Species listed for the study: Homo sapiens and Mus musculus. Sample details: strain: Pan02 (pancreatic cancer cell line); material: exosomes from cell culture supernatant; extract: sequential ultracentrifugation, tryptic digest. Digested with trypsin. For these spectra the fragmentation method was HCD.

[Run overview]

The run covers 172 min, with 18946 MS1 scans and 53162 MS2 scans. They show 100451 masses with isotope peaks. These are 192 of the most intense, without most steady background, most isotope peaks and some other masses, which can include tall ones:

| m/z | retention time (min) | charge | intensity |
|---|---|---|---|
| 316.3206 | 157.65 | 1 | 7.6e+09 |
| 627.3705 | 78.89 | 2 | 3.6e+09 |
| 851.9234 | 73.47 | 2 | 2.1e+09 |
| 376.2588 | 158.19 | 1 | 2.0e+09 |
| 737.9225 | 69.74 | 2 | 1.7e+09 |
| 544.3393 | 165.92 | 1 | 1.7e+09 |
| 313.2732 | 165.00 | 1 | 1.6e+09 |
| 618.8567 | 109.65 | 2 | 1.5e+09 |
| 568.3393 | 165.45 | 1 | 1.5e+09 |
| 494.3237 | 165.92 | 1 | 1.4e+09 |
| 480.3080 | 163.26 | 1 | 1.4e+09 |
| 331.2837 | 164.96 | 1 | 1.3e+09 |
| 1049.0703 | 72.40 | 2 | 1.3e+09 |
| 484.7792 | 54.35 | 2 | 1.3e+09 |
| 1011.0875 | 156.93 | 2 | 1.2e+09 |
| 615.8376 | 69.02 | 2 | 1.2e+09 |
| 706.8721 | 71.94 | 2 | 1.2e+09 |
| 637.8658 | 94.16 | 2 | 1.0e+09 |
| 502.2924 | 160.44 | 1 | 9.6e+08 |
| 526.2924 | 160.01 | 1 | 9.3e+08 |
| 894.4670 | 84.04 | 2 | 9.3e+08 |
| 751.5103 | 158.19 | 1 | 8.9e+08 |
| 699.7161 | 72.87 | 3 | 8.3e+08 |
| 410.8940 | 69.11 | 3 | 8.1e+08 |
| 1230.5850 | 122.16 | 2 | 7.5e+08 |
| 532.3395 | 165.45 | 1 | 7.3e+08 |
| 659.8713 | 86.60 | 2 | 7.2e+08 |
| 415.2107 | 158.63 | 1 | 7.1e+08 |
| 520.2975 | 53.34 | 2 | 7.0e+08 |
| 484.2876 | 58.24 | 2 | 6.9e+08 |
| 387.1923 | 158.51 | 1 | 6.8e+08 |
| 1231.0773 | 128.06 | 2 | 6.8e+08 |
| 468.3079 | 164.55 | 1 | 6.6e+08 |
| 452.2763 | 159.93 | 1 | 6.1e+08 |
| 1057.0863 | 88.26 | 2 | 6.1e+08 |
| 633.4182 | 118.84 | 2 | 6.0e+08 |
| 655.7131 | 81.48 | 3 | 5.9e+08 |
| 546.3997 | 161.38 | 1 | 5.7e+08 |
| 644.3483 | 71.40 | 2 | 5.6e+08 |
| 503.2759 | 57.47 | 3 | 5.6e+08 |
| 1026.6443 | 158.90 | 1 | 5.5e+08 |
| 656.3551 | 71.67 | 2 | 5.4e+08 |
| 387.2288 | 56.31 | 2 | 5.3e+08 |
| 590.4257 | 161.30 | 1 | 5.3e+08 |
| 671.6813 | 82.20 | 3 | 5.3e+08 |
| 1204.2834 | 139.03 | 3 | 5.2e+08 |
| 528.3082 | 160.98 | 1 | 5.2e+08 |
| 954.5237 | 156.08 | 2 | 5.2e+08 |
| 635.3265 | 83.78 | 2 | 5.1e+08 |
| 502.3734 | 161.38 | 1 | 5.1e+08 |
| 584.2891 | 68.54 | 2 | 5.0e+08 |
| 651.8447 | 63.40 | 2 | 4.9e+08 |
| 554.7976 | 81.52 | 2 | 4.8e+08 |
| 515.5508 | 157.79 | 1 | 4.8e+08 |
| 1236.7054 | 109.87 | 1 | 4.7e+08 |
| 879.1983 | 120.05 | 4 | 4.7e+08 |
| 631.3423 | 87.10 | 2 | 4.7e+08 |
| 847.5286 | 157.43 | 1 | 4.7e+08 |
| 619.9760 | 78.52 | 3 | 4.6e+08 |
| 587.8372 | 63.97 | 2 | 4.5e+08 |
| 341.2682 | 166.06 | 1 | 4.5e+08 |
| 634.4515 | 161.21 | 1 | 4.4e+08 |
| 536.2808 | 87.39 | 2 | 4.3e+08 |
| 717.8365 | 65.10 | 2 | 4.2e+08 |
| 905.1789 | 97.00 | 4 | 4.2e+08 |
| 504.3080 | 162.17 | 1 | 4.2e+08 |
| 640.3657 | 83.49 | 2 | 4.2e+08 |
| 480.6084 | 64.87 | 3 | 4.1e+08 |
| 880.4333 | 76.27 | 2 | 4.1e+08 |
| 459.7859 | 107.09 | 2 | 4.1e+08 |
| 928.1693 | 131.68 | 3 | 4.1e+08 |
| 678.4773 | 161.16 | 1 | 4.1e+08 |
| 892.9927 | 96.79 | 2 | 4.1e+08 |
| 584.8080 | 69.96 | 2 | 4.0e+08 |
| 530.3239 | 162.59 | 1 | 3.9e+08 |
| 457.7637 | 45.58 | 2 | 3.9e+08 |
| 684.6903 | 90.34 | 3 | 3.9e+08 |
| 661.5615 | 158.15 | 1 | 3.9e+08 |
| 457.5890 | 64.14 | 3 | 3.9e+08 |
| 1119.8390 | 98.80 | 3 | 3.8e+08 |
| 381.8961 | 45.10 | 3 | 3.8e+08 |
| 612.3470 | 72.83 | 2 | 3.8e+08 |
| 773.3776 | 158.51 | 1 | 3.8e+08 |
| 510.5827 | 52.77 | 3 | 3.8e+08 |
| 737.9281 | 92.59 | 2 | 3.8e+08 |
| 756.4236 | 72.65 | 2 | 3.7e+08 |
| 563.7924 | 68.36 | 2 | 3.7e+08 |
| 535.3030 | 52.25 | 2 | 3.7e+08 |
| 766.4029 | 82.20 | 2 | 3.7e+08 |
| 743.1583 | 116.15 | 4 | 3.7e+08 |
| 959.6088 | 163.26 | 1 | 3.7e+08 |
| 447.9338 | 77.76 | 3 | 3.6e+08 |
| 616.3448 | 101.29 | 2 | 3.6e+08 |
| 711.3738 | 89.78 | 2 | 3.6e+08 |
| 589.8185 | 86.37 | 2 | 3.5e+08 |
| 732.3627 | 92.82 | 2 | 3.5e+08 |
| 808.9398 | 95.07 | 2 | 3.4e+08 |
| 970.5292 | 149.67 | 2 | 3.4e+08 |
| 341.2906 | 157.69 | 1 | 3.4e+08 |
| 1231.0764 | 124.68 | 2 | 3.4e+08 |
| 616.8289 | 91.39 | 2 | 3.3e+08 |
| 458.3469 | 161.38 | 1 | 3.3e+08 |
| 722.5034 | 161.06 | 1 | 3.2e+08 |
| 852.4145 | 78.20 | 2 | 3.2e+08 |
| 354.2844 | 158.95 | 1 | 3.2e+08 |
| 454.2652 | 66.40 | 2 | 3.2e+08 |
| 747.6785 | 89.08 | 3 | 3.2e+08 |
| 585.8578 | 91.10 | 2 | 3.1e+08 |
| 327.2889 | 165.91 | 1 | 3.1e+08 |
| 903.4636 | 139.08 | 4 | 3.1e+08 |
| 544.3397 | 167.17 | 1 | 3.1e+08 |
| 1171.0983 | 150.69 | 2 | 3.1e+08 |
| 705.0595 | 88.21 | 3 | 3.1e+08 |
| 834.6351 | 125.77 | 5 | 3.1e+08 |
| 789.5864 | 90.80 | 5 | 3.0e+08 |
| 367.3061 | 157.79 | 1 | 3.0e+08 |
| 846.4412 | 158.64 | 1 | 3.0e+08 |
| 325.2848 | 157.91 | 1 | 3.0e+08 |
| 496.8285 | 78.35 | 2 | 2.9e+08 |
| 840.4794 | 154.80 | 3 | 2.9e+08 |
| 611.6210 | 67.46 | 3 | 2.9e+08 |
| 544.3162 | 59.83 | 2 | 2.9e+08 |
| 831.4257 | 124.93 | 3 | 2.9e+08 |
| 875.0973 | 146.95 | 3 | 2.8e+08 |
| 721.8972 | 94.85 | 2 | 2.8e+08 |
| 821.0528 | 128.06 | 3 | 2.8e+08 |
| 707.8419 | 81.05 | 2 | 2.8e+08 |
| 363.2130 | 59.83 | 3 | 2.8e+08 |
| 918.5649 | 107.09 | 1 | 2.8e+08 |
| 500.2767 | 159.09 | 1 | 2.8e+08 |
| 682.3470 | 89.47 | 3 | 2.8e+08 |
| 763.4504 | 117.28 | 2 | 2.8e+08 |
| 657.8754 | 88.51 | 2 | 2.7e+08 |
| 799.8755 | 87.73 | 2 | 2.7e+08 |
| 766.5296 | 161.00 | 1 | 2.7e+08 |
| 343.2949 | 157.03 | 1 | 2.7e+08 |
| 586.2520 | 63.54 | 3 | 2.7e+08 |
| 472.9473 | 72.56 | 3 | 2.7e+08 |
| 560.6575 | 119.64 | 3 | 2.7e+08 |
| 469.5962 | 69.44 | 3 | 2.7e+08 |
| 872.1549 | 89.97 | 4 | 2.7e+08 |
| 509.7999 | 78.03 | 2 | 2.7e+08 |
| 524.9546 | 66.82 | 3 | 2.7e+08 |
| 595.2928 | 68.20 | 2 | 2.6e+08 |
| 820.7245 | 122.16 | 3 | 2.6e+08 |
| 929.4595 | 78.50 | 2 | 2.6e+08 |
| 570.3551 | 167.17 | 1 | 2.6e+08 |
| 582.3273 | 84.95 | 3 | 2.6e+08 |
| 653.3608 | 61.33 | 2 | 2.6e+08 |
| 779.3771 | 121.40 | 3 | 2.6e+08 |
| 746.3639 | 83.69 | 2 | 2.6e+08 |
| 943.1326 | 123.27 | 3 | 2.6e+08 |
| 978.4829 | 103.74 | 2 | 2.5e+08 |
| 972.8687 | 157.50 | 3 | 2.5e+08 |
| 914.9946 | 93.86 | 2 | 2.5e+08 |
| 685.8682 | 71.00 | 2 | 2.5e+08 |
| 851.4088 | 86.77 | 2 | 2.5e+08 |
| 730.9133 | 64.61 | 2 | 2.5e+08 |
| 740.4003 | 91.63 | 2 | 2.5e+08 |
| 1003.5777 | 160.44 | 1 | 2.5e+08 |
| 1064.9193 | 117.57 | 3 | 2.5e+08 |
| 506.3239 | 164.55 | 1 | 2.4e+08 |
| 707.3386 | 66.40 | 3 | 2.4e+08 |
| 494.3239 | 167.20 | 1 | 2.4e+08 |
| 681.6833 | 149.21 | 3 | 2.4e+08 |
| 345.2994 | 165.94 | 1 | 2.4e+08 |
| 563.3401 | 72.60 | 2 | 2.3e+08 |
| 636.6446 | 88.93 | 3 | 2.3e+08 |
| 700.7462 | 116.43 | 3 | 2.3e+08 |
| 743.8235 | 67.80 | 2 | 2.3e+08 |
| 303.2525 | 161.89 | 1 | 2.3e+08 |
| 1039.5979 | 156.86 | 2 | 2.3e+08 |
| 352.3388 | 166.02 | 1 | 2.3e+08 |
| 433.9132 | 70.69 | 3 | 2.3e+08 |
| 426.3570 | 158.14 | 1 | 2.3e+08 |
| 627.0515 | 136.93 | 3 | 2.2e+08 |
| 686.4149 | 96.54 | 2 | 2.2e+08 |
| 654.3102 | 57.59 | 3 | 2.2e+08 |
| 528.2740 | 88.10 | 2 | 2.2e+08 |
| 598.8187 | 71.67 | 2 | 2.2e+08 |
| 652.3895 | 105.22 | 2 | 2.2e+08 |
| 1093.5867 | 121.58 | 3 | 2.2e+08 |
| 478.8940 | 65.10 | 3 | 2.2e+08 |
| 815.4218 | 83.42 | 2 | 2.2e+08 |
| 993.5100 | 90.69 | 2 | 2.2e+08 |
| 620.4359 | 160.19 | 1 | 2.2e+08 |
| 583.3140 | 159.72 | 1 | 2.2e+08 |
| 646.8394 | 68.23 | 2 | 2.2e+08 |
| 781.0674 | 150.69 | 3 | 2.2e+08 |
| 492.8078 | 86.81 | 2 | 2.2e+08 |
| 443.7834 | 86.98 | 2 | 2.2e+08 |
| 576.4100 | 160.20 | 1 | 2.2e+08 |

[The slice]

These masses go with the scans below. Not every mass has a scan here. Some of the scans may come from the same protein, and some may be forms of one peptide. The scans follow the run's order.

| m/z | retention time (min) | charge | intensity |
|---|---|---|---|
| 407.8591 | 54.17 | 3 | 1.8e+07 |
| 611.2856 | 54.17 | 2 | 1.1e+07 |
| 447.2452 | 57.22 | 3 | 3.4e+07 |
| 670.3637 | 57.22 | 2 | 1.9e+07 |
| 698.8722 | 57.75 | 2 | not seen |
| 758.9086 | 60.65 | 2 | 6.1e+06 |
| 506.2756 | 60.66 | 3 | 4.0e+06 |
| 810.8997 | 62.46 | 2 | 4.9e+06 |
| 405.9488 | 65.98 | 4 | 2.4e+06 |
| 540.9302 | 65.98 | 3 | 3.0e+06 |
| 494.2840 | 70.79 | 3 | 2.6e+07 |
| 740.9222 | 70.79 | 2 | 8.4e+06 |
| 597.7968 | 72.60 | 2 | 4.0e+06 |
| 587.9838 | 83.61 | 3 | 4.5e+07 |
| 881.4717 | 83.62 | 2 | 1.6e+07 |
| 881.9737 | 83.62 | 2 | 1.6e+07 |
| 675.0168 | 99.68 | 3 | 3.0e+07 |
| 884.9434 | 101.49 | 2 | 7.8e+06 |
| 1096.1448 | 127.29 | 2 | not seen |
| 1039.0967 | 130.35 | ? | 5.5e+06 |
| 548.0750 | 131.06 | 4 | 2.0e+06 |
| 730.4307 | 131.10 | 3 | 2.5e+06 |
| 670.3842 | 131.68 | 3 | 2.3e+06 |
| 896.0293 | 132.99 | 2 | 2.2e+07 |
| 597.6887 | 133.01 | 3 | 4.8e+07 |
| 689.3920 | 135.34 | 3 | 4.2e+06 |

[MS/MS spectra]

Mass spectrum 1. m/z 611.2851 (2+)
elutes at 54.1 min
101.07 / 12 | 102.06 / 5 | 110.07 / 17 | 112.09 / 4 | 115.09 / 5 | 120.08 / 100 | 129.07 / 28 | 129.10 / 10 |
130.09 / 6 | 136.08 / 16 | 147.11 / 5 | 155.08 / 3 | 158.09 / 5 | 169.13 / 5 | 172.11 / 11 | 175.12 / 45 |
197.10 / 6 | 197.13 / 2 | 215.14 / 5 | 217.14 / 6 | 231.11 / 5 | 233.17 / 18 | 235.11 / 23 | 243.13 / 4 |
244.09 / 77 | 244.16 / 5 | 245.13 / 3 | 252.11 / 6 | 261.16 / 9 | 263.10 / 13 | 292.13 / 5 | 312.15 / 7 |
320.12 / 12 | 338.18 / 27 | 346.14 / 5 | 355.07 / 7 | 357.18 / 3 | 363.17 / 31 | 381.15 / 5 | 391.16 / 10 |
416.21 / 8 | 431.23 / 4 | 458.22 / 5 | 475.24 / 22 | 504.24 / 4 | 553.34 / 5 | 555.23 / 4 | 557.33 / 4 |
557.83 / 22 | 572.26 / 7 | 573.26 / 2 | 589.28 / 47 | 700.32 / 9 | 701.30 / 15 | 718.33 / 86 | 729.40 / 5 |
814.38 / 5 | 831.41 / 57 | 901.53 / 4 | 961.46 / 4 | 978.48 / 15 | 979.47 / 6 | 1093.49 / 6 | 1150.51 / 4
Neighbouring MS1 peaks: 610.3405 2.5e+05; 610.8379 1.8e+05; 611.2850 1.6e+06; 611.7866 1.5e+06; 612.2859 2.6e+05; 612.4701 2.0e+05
Labelled peaks:
- y1 +R, 175.12
- y2 +Y, 338.18
- y3 +H, 475.24
- y4 +N, 589.28
- y5 +E, 718.33
- y6 +L, 831.41
- y6²⁺, 416.21
- y7 +F, 978.48
- b2 +AG, 129.07
- b3 +D, 244.09
- b4 +F, 391.16
- b5 +L, 504.24
- y1-NH3, 158.09
- y3-NH3, 458.22
- y5-H2O, 700.32
- y5-NH3, 701.30
- y6-NH3, 814.38
- y7-NH3, 961.46
- a2, 101.07
- a4, 363.17
- internal LE-CO, 215.14
- internal FL-CO, 233.17
- internal DF-CO, 235.11
- internal LE, 243.13
- internal NH, 252.11
- internal FL, 261.16
- internal DF, 263.10
- internal GDF, 320.12
- internal LEN, 357.18
- internal ENH, 381.15
- imm. E, 102.06
- imm. H, 110.07
- imm. R-NH3, 112.09
- imm. F, 120.08
- imm. Y, 136.08
First choice: AGDFLENHYR
Match confidence: high, 99%
Other contenders: none in contention

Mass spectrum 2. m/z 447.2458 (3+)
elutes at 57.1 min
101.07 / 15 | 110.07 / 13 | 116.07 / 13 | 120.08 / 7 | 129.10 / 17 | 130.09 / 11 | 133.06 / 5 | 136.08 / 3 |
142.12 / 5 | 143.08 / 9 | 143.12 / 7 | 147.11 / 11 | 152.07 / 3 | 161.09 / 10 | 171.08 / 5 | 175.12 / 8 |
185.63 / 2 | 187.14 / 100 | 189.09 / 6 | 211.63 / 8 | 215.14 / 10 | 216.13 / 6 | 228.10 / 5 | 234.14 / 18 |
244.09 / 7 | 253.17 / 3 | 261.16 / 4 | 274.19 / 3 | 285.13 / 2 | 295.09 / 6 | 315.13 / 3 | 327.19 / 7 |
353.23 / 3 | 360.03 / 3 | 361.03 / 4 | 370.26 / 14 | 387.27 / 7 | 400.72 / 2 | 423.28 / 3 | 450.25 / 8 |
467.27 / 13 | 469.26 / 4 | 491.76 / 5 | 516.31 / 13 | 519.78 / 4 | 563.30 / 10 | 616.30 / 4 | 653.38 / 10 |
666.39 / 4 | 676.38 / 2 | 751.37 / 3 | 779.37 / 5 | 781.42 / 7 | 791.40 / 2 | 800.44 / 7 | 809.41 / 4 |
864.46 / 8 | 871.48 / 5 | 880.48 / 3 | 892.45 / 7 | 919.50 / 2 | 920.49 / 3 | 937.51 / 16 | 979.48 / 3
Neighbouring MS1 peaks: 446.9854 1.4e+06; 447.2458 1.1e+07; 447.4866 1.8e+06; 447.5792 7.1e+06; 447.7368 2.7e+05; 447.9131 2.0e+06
Labelled peaks:
- y1 +K, 147.11
- y2 +S, 234.14
- y5 +RYI, 666.39
- y6 +D, 781.42
- y7 +V, 880.48
- y8 +G, 937.51
- y8²⁺, 469.26
- y9²⁺ +T, 519.78
- y10²⁺ +S, 563.30
- b2 +TL, 215.14
- y1-H2O, 129.10
- y1-NH3, 130.09
- y2-H2O, 216.13
- y8-H2O, 919.50
- y8-NH3, 920.49
- a2, 187.14
- internal ST-CO, 161.09
- internal ST-H2O, 171.08
- internal ST, 189.09
- imm. Y, 136.08
First choice: TLSTGVDRYISK
Match confidence: high, 99%
Other contenders: none in contention

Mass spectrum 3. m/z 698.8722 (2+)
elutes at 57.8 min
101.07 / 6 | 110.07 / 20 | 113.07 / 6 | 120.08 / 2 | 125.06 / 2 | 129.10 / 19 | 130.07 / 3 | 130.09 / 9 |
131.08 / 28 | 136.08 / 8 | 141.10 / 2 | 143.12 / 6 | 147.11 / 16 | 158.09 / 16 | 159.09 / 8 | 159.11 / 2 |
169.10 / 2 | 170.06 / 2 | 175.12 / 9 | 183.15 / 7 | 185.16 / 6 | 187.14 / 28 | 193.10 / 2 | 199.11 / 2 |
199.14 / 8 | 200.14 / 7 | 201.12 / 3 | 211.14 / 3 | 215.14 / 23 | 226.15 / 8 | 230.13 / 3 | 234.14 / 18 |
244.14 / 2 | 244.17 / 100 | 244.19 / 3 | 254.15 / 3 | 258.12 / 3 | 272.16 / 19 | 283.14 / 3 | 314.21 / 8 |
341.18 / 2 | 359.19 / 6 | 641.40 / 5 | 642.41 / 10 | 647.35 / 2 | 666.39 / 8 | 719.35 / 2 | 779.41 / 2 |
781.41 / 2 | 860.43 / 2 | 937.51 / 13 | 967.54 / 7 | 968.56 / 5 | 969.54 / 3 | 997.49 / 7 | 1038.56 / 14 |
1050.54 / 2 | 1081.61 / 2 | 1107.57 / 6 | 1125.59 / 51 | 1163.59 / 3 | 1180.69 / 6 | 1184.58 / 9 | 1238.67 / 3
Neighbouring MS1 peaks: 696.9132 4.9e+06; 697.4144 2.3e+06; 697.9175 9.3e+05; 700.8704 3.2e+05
Compared with scan 2, the neutral mass is about 57.01 Da heavier. Recurring here: that scan's y1, y2, y5 and y8. Shifted by that mass: scan 2's b2 to 272.16.
Labelled peaks:
- y1 +K, 147.11
- y2 +S, 234.14
- y5 +RYI, 666.39
- y8 +GVD, 937.51
- y9 +T, 1038.56
- y10 +S, 1125.59
- y11 +L, 1238.67
- b2 +[Carbamidomethyl]-TL, 272.16
- b3 +S, 359.19
- y1-H2O, 129.10
- y1-NH3, 130.09
- y10-H2O, 1107.57
- b2-H2O, 254.15
- b3-H2O, 341.18
- a1, 131.08
- a2, 244.17
- internal LS, 201.12
- imm. Y, 136.08
First choice: [Carbamidomethyl]-TLSTGVDRYISK
Match confidence: medium, 80%
Other contenders: none in contention

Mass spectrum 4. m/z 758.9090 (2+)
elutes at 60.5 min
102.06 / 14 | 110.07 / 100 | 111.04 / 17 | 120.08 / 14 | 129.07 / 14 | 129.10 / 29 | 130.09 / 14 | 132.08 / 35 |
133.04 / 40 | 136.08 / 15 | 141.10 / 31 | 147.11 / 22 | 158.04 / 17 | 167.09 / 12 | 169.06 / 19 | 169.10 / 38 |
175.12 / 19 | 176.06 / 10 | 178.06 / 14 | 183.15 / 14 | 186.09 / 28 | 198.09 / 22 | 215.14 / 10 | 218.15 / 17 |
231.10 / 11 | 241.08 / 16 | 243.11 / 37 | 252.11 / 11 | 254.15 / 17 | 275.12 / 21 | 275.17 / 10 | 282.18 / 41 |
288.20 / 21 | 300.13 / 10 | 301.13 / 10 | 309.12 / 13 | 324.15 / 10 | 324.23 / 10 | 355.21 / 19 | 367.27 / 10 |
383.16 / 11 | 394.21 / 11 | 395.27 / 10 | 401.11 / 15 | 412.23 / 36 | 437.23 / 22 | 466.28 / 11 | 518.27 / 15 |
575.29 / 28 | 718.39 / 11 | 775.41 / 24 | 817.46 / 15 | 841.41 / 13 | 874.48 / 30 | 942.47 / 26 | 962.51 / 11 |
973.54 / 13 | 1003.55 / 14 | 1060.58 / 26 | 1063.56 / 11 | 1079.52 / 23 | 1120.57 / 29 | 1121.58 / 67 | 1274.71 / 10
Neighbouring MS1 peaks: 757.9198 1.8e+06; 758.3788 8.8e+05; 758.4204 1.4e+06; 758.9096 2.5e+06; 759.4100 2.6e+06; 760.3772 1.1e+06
Labelled peaks:
- y1 +K, 147.11
- y2 +A, 218.15
- y3 +H[Carbamidomethyl], 412.23
- y4 +Y, 575.29
- y6 +TV, 775.41
- y7 +V, 874.48
- y8 +V, 973.54
- y9 +S, 1060.58
- y11 +TL, 1274.71
- b2 +GQ, 186.09
- b3 +G, 243.11
- y1-H2O, 129.10
- y1-NH3, 130.09
- b2-NH3, 169.06
- imm. H, 110.07
- imm. Y, 136.08
First choice: GQGTLSVVTVYH[Carbamidomethyl]AK
Match confidence: low, 50%
Other contenders: [Carbamidomethyl]-GQGTLSVVTVYHAK - very low, 20%
The fragments leave the site open.

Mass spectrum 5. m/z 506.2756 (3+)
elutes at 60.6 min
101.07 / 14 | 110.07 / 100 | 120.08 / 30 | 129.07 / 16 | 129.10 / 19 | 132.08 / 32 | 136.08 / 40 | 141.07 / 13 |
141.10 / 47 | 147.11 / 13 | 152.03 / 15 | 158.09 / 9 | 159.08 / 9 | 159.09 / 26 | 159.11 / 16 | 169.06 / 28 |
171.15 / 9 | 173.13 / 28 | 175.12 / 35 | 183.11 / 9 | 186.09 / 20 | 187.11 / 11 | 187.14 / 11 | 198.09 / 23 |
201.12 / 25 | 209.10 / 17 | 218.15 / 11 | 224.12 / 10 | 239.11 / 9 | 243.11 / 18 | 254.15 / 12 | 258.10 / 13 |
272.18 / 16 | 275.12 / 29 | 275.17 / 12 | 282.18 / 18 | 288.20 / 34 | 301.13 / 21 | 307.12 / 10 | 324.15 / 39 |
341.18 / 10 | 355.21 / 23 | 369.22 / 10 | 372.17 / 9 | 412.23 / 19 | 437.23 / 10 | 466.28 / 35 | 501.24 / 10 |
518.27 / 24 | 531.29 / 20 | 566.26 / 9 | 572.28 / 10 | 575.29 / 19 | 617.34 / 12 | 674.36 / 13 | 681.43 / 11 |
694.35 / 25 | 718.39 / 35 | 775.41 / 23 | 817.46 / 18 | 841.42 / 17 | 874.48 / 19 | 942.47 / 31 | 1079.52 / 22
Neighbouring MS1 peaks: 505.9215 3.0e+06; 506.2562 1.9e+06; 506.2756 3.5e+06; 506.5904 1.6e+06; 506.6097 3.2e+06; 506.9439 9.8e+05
Labelled peaks:
- y1 +K, 147.11
- y2 +A, 218.15
- y3 +H[Carbamidomethyl], 412.23
- y4 +Y, 575.29
- y5 +V, 674.36
- y6 +T, 775.41
- y7 +V, 874.48
- b2 +GQ, 186.09
- b3 +G, 243.11
- y1-H2O, 129.10
- y2-NH3, 201.12
- b2-NH3, 169.06
- a2, 158.09
- imm. Q, 101.07
- imm. H, 110.07
- imm. Y, 136.08
First choice: GQGTLSVVTVYH[Carbamidomethyl]AK
Match confidence: low, 40%
Other contenders: [Carbamidomethyl]-GQGTLSVVTVYHAK - very low, 10%
The fragments leave the site open.

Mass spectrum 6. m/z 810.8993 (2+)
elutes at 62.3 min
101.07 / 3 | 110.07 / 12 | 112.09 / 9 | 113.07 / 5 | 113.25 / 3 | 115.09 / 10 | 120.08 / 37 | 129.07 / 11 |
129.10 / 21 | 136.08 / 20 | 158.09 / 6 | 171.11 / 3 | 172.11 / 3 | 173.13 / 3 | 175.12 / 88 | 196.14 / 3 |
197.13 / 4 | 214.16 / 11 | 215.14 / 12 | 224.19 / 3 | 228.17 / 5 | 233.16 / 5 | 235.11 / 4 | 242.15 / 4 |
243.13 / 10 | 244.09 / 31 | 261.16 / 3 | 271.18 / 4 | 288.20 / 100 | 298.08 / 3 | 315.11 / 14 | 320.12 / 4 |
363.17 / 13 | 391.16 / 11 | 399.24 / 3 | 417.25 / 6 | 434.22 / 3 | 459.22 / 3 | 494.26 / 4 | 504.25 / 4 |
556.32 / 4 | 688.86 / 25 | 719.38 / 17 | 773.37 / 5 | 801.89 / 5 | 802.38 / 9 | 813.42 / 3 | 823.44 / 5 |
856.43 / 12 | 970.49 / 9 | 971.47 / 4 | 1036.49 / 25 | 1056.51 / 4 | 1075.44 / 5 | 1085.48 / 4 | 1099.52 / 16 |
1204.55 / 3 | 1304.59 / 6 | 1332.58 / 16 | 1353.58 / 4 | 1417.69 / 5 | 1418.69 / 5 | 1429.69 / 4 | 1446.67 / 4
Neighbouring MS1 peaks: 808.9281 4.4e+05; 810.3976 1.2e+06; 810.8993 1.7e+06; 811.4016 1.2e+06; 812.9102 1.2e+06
Labelled peaks:
- y1 +R, 175.12
- y2 +L, 288.20
- y3 +E, 417.25
- y7²⁺, 494.26
- y10²⁺ +FLE, 688.86
- b2 +AG, 129.07
- b3 +D, 244.09
- b4 +F, 391.16
- b5 +L, 504.25
- y1-NH3, 158.09
- y2-NH3, 271.18
- y3-H2O, 399.24
- y4-NH3, 556.32
- y5-NH3, 719.38
- y7-NH3, 970.49
- a2, 101.07
- a4, 363.17
- parent-NH3²⁺, 801.89
- internal LE-CO, 215.14
- internal FL-CO, 233.16
- internal LE, 243.13
- internal FL, 261.16
- internal GDF, 320.12
- imm. H, 110.07
- imm. R-NH3, 112.09
- imm. F, 120.08
- imm. Y, 136.08
First choice: AGDFLENHYRELR at M+1
Match confidence: high, 99%
Other contenders: none in contention

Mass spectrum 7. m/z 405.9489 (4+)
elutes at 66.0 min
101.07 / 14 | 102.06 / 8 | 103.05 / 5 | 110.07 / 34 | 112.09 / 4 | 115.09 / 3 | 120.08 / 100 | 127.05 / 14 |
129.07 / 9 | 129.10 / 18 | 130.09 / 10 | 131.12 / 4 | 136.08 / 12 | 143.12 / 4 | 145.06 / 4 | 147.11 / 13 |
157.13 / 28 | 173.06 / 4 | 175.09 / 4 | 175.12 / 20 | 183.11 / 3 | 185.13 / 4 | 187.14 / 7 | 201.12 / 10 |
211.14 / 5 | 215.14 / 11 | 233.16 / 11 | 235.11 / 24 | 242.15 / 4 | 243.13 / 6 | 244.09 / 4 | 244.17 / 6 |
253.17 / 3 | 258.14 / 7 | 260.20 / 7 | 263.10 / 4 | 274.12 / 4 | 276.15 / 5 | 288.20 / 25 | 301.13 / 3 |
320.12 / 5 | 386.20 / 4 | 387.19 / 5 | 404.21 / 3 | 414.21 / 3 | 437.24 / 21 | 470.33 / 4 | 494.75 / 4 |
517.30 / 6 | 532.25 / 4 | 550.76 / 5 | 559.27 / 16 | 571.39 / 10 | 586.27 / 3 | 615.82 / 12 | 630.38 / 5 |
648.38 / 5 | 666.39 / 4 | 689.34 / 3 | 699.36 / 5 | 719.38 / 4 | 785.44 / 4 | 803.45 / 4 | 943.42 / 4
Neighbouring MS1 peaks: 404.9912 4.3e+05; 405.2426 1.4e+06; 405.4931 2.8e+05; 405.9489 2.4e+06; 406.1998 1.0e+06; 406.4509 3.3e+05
Against scan 1, the neutral mass is about 399.21 Da heavier. Shared peaks include that scan's b2, b3 and y1. Shifted by that mass, divided by the ion's charge: that scan's y6²⁺ to 615.82 (y9²⁺ here).
Labelled peaks:
- y1 +R, 175.12
- y2 +L, 288.20
- y6²⁺, 437.24
- y7²⁺ +N[Deamidated], 494.75
- y8²⁺ +E, 559.27
- y9²⁺ +L, 615.82
- y10²⁺ +F, 689.34
- b2 +AG, 129.07
- b3 +D, 244.09
- y5-NH3, 719.38
- y8-NH3²⁺, 550.76
- a2, 101.07
- internal GD-CO, 145.06
- internal GD, 173.06
- internal LE-CO, 215.14
- internal DF-CO, 235.11
- internal LE, 243.13
- internal DF, 263.10
- internal HY, 301.13
- internal GDF, 320.12
- imm. E, 102.06
- imm. H, 110.07
- imm. R-NH3, 112.09
- imm. F, 120.08
- imm. Y, 136.08
First choice: AGDFLEN[Deamidated]HYRELR
Match confidence: high, 99%
Other contenders: none in contention

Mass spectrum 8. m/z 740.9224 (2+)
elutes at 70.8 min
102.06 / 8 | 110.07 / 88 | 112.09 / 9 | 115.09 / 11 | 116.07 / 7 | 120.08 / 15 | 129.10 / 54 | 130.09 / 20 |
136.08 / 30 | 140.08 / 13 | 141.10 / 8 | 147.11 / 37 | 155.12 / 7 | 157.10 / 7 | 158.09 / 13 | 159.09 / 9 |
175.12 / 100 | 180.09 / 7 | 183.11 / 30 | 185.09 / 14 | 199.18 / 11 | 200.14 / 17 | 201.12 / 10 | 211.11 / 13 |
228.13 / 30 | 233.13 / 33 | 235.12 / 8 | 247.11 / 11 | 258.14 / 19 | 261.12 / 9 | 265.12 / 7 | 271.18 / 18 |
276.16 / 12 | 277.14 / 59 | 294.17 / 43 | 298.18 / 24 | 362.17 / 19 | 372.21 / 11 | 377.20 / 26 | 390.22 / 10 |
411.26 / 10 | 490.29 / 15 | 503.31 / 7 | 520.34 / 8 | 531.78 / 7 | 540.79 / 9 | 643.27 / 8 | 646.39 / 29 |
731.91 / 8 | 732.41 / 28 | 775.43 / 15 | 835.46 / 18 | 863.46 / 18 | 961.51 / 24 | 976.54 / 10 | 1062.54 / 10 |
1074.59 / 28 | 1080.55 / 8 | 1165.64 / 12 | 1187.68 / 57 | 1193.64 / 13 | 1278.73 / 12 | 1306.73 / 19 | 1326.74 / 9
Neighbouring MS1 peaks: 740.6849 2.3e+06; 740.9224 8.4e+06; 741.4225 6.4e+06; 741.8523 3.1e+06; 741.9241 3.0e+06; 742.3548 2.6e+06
Labelled peaks:
- y1 +R, 175.12
- y6, 646.39
- y7 +E, 775.43
- y8 +W, 961.51
- y9 +L, 1074.59
- y10 +I, 1187.68
- b2 +HR, 294.17
- b4 +IL, 520.34
- b6 +WE, 835.46
- b9 +SAS, 1080.55
- b9²⁺, 540.79
- b10 +L, 1193.64
- b11 +L, 1306.73
- y1-NH3, 158.09
- y2-NH3, 271.18
- y11-NH3, 1326.74
- b2-H2O, 276.16
- b2-NH3, 277.14
- b3-NH3, 390.22
- b4-NH3, 503.31
- b9-H2O, 1062.54
- b9-H2O²⁺, 531.78
- a11, 1278.73
- parent-H2O²⁺, 731.91
- parent-NH3²⁺, 732.41
- internal SL-H2O, 183.11
- internal SL, 201.12
- imm. E, 102.06
- imm. H, 110.07
- imm. R-NH3, 112.09
- imm. W, 159.09
First choice: HRILWESASLLR
Match confidence: high, 99%
Other contenders: none in contention

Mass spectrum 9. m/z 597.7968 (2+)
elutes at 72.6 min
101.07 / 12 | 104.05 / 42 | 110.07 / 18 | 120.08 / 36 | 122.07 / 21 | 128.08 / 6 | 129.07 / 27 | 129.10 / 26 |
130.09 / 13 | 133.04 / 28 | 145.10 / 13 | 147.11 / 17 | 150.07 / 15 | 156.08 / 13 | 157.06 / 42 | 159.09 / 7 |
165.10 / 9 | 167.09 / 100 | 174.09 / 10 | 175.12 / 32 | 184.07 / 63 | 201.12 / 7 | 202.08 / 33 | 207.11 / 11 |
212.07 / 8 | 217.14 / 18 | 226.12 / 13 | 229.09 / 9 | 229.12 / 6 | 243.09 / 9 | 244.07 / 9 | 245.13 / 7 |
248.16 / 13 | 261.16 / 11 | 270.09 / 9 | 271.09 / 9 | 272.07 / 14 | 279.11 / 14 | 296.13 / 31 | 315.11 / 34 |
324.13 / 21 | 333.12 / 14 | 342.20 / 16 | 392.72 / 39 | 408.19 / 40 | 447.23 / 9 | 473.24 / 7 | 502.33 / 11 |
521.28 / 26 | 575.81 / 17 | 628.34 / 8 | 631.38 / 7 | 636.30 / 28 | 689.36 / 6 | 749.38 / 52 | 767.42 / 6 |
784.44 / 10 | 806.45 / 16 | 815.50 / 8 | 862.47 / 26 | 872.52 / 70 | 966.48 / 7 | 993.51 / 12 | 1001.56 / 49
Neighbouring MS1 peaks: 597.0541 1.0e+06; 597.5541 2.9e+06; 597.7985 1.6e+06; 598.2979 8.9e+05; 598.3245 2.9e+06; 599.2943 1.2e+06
Labelled peaks:
- y1 +K, 147.11
- y2 +T, 248.16
- y3 +C[Carbamidomethyl], 408.19
- y4 +I, 521.28
- y5 +D, 636.30
- y6 +L, 749.38
- y7 +I, 862.47
- y8 +M, 993.51
- b2 +[Carbamidomethyl]-GS, 202.08
- b3 +M, 333.12
- y1-H2O, 129.10
- y1-NH3, 130.09
- b2-H2O, 184.07
- b3-H2O, 315.11
- a2, 174.09
- internal ILD, 342.20
- internal MILD, 473.24
- imm. M, 104.05
- imm. C(cam), 133.04
First choice: [Carbamidomethyl]-GSMILDIC[Carbamidomethyl]TK
Match confidence: medium, 70%
Other contenders: none in contention

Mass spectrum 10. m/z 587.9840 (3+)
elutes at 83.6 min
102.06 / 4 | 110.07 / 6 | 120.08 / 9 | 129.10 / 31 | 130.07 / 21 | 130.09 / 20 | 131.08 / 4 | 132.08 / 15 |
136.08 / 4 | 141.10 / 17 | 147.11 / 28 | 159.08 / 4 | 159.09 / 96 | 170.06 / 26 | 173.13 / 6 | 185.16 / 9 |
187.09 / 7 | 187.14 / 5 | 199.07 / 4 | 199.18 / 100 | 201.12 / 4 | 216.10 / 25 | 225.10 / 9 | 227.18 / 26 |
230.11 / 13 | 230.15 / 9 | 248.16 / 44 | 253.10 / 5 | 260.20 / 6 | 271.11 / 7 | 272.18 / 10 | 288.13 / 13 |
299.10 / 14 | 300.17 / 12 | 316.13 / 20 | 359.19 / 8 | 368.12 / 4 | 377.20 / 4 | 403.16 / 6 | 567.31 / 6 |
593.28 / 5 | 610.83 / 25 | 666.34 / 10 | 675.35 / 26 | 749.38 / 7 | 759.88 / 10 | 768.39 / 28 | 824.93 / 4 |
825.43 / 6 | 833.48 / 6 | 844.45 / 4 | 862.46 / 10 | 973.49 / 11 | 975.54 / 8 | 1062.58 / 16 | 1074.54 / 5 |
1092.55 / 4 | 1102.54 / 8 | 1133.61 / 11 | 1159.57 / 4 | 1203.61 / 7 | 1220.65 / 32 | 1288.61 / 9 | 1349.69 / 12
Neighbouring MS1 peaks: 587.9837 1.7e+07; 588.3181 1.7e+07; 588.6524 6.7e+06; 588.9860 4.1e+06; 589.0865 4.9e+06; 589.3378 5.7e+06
Labelled peaks:
- y1 +K, 147.11
- y2 +T, 248.16
- y3 +E, 377.20
- y5 +SE, 593.28
- y6 +R, 749.38
- y7 +L, 862.46
- y8 +L, 975.54
- y9 +S, 1062.58
- y10 +A, 1133.61
- y10²⁺, 567.31
- y11 +S, 1220.65
- y11²⁺, 610.83
- y12 +E, 1349.69
- y12²⁺, 675.35
- y13²⁺ +W, 768.39
- y14²⁺ +L, 824.93
- b2 +IL, 227.18
- y1-H2O, 129.10
- y1-NH3, 130.09
- y2-H2O, 230.15
- y3-H2O, 359.19
- y5-H2O²⁺, 288.13
- y7-H2O, 844.45
- y11-NH3, 1203.61
- y12-H2O²⁺, 666.34
- y13-NH3²⁺, 759.88
- a2, 199.18
- internal SA-CO, 131.08
- internal SA, 159.08
- internal SL-CO, 173.13
- internal SL, 201.12
- internal LW-CO, 272.18
- internal LW, 300.17
- internal WE, 316.13
- internal WES, 403.16
- imm. E, 102.06
- imm. W, 159.09
- y14²⁺ iso1, 825.43
First choice: ILWESASLLRSEETK
Match confidence: high, 99%
Other contenders: none in contention

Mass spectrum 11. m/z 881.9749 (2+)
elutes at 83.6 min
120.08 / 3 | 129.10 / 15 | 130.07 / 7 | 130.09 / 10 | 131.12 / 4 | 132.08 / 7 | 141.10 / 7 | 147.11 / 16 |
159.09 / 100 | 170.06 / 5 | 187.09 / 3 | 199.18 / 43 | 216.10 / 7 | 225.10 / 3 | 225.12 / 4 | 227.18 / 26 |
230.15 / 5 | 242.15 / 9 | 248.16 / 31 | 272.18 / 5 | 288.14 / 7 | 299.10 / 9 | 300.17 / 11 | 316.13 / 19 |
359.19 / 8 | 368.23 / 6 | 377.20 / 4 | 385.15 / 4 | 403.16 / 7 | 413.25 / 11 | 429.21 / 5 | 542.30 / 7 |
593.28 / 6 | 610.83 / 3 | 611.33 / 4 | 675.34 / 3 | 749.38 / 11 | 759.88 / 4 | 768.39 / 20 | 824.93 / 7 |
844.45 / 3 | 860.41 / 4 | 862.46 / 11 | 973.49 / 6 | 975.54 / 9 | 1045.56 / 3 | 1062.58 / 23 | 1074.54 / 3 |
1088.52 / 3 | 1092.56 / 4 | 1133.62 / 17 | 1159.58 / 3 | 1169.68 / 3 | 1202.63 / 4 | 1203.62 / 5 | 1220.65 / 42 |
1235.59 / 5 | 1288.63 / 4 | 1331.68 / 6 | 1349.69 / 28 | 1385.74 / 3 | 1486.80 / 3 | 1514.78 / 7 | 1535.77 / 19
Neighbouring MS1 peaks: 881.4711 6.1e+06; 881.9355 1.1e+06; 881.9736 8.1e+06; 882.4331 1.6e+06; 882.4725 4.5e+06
Labelled peaks:
- y1 +K, 147.11
- y2 +T, 248.16
- y3 +E, 377.20
- y5 +SE, 593.28
- y6 +R, 749.38
- y7 +L, 862.46
- y8 +L, 975.54
- y9 +S, 1062.58
- y10 +A, 1133.62
- y11 +S, 1220.65
- y11²⁺, 610.83
- y12 +E, 1349.69
- y12²⁺, 675.34
- y13 +W, 1535.77
- y13²⁺, 768.39
- y14²⁺ +L, 824.93
- b2 +IL, 227.18
- b3 +W, 413.25
- b4 +E, 542.30
- b10, 1169.68
- b12 +SE, 1385.74
- b13 +E, 1514.78
- y1-H2O, 129.10
- y1-NH3, 130.09
- y2-H2O, 230.15
- y3-H2O, 359.19
- y7-H2O, 844.45
- y11-H2O, 1202.63
- y11-NH3, 1203.62
- y12-H2O, 1331.68
- y13-NH3²⁺, 759.88
- a2, 199.18
- internal LW-CO, 272.18
- internal WE-CO, 288.14
- internal LW, 300.17
- internal WE, 316.13
- internal WES-H2O, 385.15
- internal WES, 403.16
- internal LWE, 429.21
- imm. W, 159.09
- y11²⁺ iso1, 611.33
First choice: ILWESASLLRSEETK at M+1
Match confidence: high, 99%
Other contenders: none in contention

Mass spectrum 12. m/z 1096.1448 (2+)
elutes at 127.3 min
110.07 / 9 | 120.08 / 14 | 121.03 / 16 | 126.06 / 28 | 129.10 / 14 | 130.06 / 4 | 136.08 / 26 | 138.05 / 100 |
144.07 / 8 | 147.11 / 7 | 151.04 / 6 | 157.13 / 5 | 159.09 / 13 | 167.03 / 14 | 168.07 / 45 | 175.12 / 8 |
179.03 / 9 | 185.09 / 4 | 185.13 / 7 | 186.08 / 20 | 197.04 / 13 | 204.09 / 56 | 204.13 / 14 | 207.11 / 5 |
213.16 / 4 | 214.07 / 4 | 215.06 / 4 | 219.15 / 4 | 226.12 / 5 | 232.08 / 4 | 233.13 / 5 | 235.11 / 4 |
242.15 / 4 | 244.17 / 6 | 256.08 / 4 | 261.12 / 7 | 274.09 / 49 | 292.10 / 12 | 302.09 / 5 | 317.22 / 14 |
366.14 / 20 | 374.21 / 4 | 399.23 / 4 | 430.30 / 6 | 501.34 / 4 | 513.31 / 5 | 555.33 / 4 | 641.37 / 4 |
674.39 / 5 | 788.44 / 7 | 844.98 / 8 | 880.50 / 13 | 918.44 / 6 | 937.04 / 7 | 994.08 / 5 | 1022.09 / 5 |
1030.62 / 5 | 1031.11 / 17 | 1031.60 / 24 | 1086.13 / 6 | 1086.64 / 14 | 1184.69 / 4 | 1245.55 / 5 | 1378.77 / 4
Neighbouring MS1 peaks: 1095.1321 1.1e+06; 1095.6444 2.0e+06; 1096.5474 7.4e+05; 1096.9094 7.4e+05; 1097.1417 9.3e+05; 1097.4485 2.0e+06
Labelled peaks:
- y1 +K, 147.11
- y2 +G, 204.13
- y3 +L, 317.22
- y4 +L, 430.30
- y5 +A, 501.34
- y19²⁺, 1030.62
- b3 +ELR, 399.23
- b4 +R, 555.33
- b14²⁺, 788.44
- b15²⁺ +L, 844.98
- b16²⁺ +A, 880.50
- b17²⁺ +L, 937.04
- b19²⁺ +LG, 1022.09
- y1-H2O, 129.10
- parent-H2O²⁺, 1086.13
- parent-NH3²⁺, 1086.64
- imm. Y, 136.08
First choice: ELRRPYTVAIAAYALALLGK at M+2
Match confidence: fairly high, 90%
Other contenders: none in contention

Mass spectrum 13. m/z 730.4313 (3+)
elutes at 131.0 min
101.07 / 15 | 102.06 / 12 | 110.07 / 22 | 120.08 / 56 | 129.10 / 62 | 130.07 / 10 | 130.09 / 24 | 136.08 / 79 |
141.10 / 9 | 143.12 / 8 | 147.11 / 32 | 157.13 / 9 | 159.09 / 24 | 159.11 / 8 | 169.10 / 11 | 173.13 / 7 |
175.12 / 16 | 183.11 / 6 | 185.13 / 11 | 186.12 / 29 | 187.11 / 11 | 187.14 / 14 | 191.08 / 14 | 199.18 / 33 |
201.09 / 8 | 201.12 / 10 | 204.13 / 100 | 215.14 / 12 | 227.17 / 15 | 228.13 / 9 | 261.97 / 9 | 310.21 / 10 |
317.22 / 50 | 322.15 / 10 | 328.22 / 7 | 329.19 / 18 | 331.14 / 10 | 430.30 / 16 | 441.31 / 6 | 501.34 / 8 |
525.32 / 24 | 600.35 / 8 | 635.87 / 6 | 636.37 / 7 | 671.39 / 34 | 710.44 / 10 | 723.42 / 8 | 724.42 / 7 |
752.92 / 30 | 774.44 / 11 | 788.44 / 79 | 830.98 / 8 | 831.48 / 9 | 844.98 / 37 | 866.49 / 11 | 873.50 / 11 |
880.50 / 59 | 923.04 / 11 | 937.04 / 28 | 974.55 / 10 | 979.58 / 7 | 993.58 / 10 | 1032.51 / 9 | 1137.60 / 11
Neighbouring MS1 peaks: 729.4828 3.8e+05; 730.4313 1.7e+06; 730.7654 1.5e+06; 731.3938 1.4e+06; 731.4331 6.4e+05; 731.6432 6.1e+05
Labelled peaks:
- y1 +K, 147.11
- y2 +G, 204.13
- y3 +L, 317.22
- y3²⁺, 159.11
- y4 +L, 430.30
- y5 +A, 501.34
- b10²⁺, 600.35
- b11²⁺ +A, 635.87
- b12²⁺ +A, 671.39
- b13²⁺ +Y, 752.92
- b14²⁺ +A, 788.44
- b15²⁺ +L, 844.98
- b16²⁺ +A, 880.50
- b17²⁺ +L, 937.04
- b18²⁺ +L, 993.58
- y1-H2O, 129.10
- y1-NH3, 130.09
- y2-H2O, 186.12
- y2-NH3, 187.11
- a1, 102.06
- a2, 215.14
- internal AI-CO, 157.13
- internal TV-CO, 173.13
- internal TV-H2O, 183.11
- internal AI, 185.13
- internal LL-CO, 199.18
- internal TV, 201.12
- internal LL, 227.17
- imm. Y, 136.08
- b11²⁺ iso1, 636.37
First choice: ELRRPYTVAIAAYALALLGK
Match confidence: high, 99%
Other contenders: none in contention

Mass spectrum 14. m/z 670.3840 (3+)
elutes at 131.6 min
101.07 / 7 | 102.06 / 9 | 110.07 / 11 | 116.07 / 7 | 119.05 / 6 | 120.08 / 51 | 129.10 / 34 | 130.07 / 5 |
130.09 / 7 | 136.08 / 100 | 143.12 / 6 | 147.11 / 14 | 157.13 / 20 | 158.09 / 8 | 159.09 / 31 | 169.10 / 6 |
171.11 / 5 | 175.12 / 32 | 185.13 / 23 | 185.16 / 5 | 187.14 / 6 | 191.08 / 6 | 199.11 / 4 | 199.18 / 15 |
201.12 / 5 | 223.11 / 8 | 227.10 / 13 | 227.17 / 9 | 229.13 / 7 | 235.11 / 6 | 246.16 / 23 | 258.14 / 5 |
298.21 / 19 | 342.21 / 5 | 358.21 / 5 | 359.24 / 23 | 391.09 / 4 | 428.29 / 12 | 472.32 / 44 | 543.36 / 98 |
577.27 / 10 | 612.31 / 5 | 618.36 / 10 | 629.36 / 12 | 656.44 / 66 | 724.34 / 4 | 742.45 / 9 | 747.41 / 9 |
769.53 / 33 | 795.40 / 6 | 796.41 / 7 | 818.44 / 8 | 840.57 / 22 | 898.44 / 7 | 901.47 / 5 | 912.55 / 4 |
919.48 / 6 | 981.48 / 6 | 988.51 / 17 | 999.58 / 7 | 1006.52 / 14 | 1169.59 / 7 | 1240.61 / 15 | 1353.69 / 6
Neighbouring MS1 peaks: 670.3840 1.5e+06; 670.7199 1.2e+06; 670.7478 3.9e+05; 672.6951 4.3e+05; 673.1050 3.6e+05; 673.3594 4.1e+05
Labelled peaks:
- y1 +R, 175.12
- y2 +A, 246.16
- y3 +L, 359.24
- y4 +L, 472.32
- y5 +A, 543.36
- y6 +L, 656.44
- y7 +L, 769.53
- y8 +A, 840.57
- b5, 618.36
- b6 +E, 747.41
- b7 +A, 818.44
- b8 +T, 919.48
- b9 +S, 1006.52
- b10 +Y, 1169.59
- b11 +A, 1240.61
- y1-NH3, 158.09
- y2-NH3, 229.13
- y3-NH3, 342.21
- b8-H2O, 901.47
- b9-H2O, 988.51
- internal AL-CO, 157.13
- internal AL, 185.13
- internal LL-CO, 199.18
- internal LL, 227.17
- internal YA, 235.11
- internal ALL, 298.21
- imm. E, 102.06
- imm. Y, 136.08
First choice: KLYNVEATSYALLALLAR
Match confidence: high, 99%
Other contenders: none in contention

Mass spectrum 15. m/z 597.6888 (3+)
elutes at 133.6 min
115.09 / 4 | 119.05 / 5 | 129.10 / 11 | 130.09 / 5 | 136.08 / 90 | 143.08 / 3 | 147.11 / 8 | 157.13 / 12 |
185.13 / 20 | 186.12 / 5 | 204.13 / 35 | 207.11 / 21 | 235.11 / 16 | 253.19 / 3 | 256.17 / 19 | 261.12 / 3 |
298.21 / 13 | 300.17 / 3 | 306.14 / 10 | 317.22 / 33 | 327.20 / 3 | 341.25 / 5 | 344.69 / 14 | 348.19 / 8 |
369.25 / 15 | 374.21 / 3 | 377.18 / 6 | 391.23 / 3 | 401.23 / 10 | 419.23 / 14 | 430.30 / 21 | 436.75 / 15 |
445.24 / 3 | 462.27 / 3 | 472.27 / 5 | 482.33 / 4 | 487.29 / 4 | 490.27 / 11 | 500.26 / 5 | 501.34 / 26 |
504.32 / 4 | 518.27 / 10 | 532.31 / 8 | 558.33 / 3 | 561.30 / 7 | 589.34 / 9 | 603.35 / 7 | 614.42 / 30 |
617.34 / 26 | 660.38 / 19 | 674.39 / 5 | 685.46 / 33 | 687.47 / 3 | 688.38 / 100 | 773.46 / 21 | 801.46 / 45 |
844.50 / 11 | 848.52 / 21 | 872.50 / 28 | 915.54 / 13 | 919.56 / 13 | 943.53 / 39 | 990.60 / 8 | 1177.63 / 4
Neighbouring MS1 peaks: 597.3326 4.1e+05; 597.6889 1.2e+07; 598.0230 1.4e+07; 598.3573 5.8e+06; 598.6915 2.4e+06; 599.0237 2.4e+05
Against scan 13, the neutral mass is about 398.23 Da lighter. The peaks in common include scan 13's y1, y2, y3, y4 and y5. Shifted by that mass, divided by the ion's charge: scan 13's b10²⁺ to 401.23 (b7²⁺ here), b11²⁺ to 436.75 (b8²⁺ here), b12²⁺ to 472.27 (b9²⁺ here).
Labelled peaks:
- y1 +K, 147.11
- y2 +G, 204.13
- y3 +L, 317.22
- y4 +L, 430.30
- y5 +A, 501.34
- y6 +L, 614.42
- y7 +A, 685.46
- y8 +Y, 848.52
- y9 +A, 919.56
- y10 +A, 990.60
- b4, 518.27
- b5 +V, 617.34
- b6 +A, 688.38
- b6²⁺, 344.69
- b7 +I, 801.46
- b7²⁺, 401.23
- b8 +A, 872.50
- b8²⁺, 436.75
- b9 +A, 943.53
- b9²⁺, 472.27
- b11 +YA, 1177.63
- y1-H2O, 129.10
- y1-NH3, 130.09
- y2-H2O, 186.12
- y10-NH3²⁺, 487.29
- b4-H2O, 500.26
- b5-H2O²⁺, 300.17
- a5, 589.34
- a6, 660.38
- a7, 773.46
- a8, 844.50
- a9, 915.54
- internal AA-CO, 115.09
- internal AA, 143.08
- internal AI-CO, 157.13
- internal AI, 185.13
- internal AY-CO, 207.11
- internal AY, 235.11
- internal AIA, 256.17
- internal PY, 261.12
- internal LAL, 298.21
- internal AAY, 306.14
- internal AIAA, 327.20
- internal YAL, 348.19
- internal ALAL, 369.25
- internal AAYA, 377.18
- internal IAAY, 419.23
- imm. Y, 136.08
First choice: RPYTVAIAAYALALLGK
Match confidence: high, 99%
Other contenders: none in contention

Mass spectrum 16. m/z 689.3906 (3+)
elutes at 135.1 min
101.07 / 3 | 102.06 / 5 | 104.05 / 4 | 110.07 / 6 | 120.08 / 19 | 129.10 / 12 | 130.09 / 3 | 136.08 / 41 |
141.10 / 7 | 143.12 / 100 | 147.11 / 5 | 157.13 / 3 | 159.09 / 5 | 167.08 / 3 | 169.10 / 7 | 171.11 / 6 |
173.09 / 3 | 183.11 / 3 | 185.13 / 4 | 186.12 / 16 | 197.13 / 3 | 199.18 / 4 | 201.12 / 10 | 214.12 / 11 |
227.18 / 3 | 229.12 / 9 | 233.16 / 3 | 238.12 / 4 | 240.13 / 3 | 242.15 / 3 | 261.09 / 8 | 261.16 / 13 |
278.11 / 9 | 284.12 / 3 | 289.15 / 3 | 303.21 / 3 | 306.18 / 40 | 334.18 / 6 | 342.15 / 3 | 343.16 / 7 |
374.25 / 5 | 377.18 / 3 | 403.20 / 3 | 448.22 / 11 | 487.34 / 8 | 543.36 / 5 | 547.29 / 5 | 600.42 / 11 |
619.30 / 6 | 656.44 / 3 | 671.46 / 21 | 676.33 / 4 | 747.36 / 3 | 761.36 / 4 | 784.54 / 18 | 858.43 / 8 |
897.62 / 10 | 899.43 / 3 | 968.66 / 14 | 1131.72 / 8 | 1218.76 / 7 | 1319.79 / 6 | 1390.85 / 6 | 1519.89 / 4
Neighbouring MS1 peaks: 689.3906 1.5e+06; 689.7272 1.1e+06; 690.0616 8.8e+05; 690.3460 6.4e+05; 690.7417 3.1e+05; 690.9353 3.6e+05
Labelled peaks:
- y1 +K, 147.11
- y2 +R, 303.21
- y3 +A, 374.25
- y4 +L, 487.34
- y5 +L, 600.42
- y6 +A, 671.46
- y7 +L, 784.54
- y8 +L, 897.62
- y9 +A, 968.66
- y10 +Y, 1131.72
- y11 +S, 1218.76
- y12 +T, 1319.79
- y13 +A, 1390.85
- y14 +E, 1519.89
- b1 +[Carbamidomethyl]-L, 171.11
- b2 +Y, 334.18
- b3 +N, 448.22
- b4 +V, 547.29
- b5 +E, 676.33
- b6 +A, 747.36
- y1-H2O, 129.10
- y1-NH3, 130.09
- a1, 143.12
- a2, 306.18
- internal AL-CO, 157.13
- internal AT, 173.09
- internal AL, 185.13
- internal NV-CO, 186.12
- internal LL-CO, 199.18
- internal VE-CO, 201.12
- internal NV, 214.12
- internal LL, 227.18
- internal VE, 229.12
- internal YN, 278.11
- internal NVE, 343.16
- internal YNV, 377.18
- imm. E, 102.06
- imm. Y, 136.08
First choice: [Carbamidomethyl]-LYNVEATSYALLALLARK
Match confidence: fairly high, 90%
Other contenders: none in contention

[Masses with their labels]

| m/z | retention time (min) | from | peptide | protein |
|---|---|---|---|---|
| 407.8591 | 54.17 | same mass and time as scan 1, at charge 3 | AGDFLENHYR | C3 of Bos taurus, a contaminant |
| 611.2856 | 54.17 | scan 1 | AGDFLENHYR | C3 of Bos taurus, a contaminant |
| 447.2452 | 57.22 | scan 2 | TLSTGVDRYISK | C3 of Bos taurus, a contaminant |
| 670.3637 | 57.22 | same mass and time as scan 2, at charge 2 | TLSTGVDRYISK | C3 of Bos taurus, a contaminant |
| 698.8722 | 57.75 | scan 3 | [Carbamidomethyl]-TLSTGVDRYISK (uncertain) | C3 of Bos taurus, a contaminant, if the peptide is right |
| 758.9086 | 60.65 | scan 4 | GQGTLSVVTVYH[Carbamidomethyl]AK (uncertain) | C3 of Bos taurus, a contaminant, if the peptide is right |
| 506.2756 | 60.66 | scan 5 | GQGTLSVVTVYH[Carbamidomethyl]AK (only a guess) | C3 of Bos taurus, a contaminant, if the peptide is right |
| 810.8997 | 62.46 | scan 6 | AGDFLENHYRELR at M+1 | C3 of Bos taurus, a contaminant |
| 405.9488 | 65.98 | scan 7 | AGDFLEN[Deamidated]HYRELR | C3 of Bos taurus, a contaminant |
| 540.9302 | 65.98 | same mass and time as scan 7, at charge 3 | AGDFLEN[Deamidated]HYRELR | C3 of Bos taurus, a contaminant |
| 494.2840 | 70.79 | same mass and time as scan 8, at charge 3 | HRILWESASLLR | C3 of Bos taurus, a contaminant |
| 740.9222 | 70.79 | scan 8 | HRILWESASLLR | C3 of Bos taurus, a contaminant |
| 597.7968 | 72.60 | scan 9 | [Carbamidomethyl]-GSMILDIC[Carbamidomethyl]TK (uncertain) | C3 of Bos taurus, a contaminant, if the peptide is right |
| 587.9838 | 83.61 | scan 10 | ILWESASLLRSEETK | C3 of Bos taurus, a contaminant |
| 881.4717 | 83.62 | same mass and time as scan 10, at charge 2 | ILWESASLLRSEETK | C3 of Bos taurus, a contaminant |
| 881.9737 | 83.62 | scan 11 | ILWESASLLRSEETK at M+1 | C3 of Bos taurus, a contaminant |
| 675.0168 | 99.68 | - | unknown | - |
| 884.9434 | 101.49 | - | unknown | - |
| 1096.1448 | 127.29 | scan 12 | ELRRPYTVAIAAYALALLGK at M+2 | C3 of Bos taurus, a contaminant |
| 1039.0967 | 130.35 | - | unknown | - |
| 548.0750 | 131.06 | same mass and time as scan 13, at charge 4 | ELRRPYTVAIAAYALALLGK | C3 of Bos taurus, a contaminant |
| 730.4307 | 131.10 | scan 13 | ELRRPYTVAIAAYALALLGK | C3 of Bos taurus, a contaminant |
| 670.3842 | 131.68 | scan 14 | KLYNVEATSYALLALLAR | C3 of Bos taurus, a contaminant |
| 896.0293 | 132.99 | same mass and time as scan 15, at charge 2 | RPYTVAIAAYALALLGK | C3 of Bos taurus, a contaminant |
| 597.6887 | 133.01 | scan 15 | RPYTVAIAAYALALLGK | C3 of Bos taurus, a contaminant |
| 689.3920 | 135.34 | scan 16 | [Carbamidomethyl]-LYNVEATSYALLALLARK | C3 of Bos taurus, a contaminant |

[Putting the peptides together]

- Scans 1, 2, 6, 7, 8, 10, 11, 12, 13, 14, 15 and 16: 9 peptides of Complement C3 (C3, Q2UVX4, Bos taurus), a common contaminant. These scans cover residues 1171-1200, 1225-1243, 1308-1324 and 1419-1430 of its 1661 residues. Scans 3, 4, 5 and 9 may belong here too.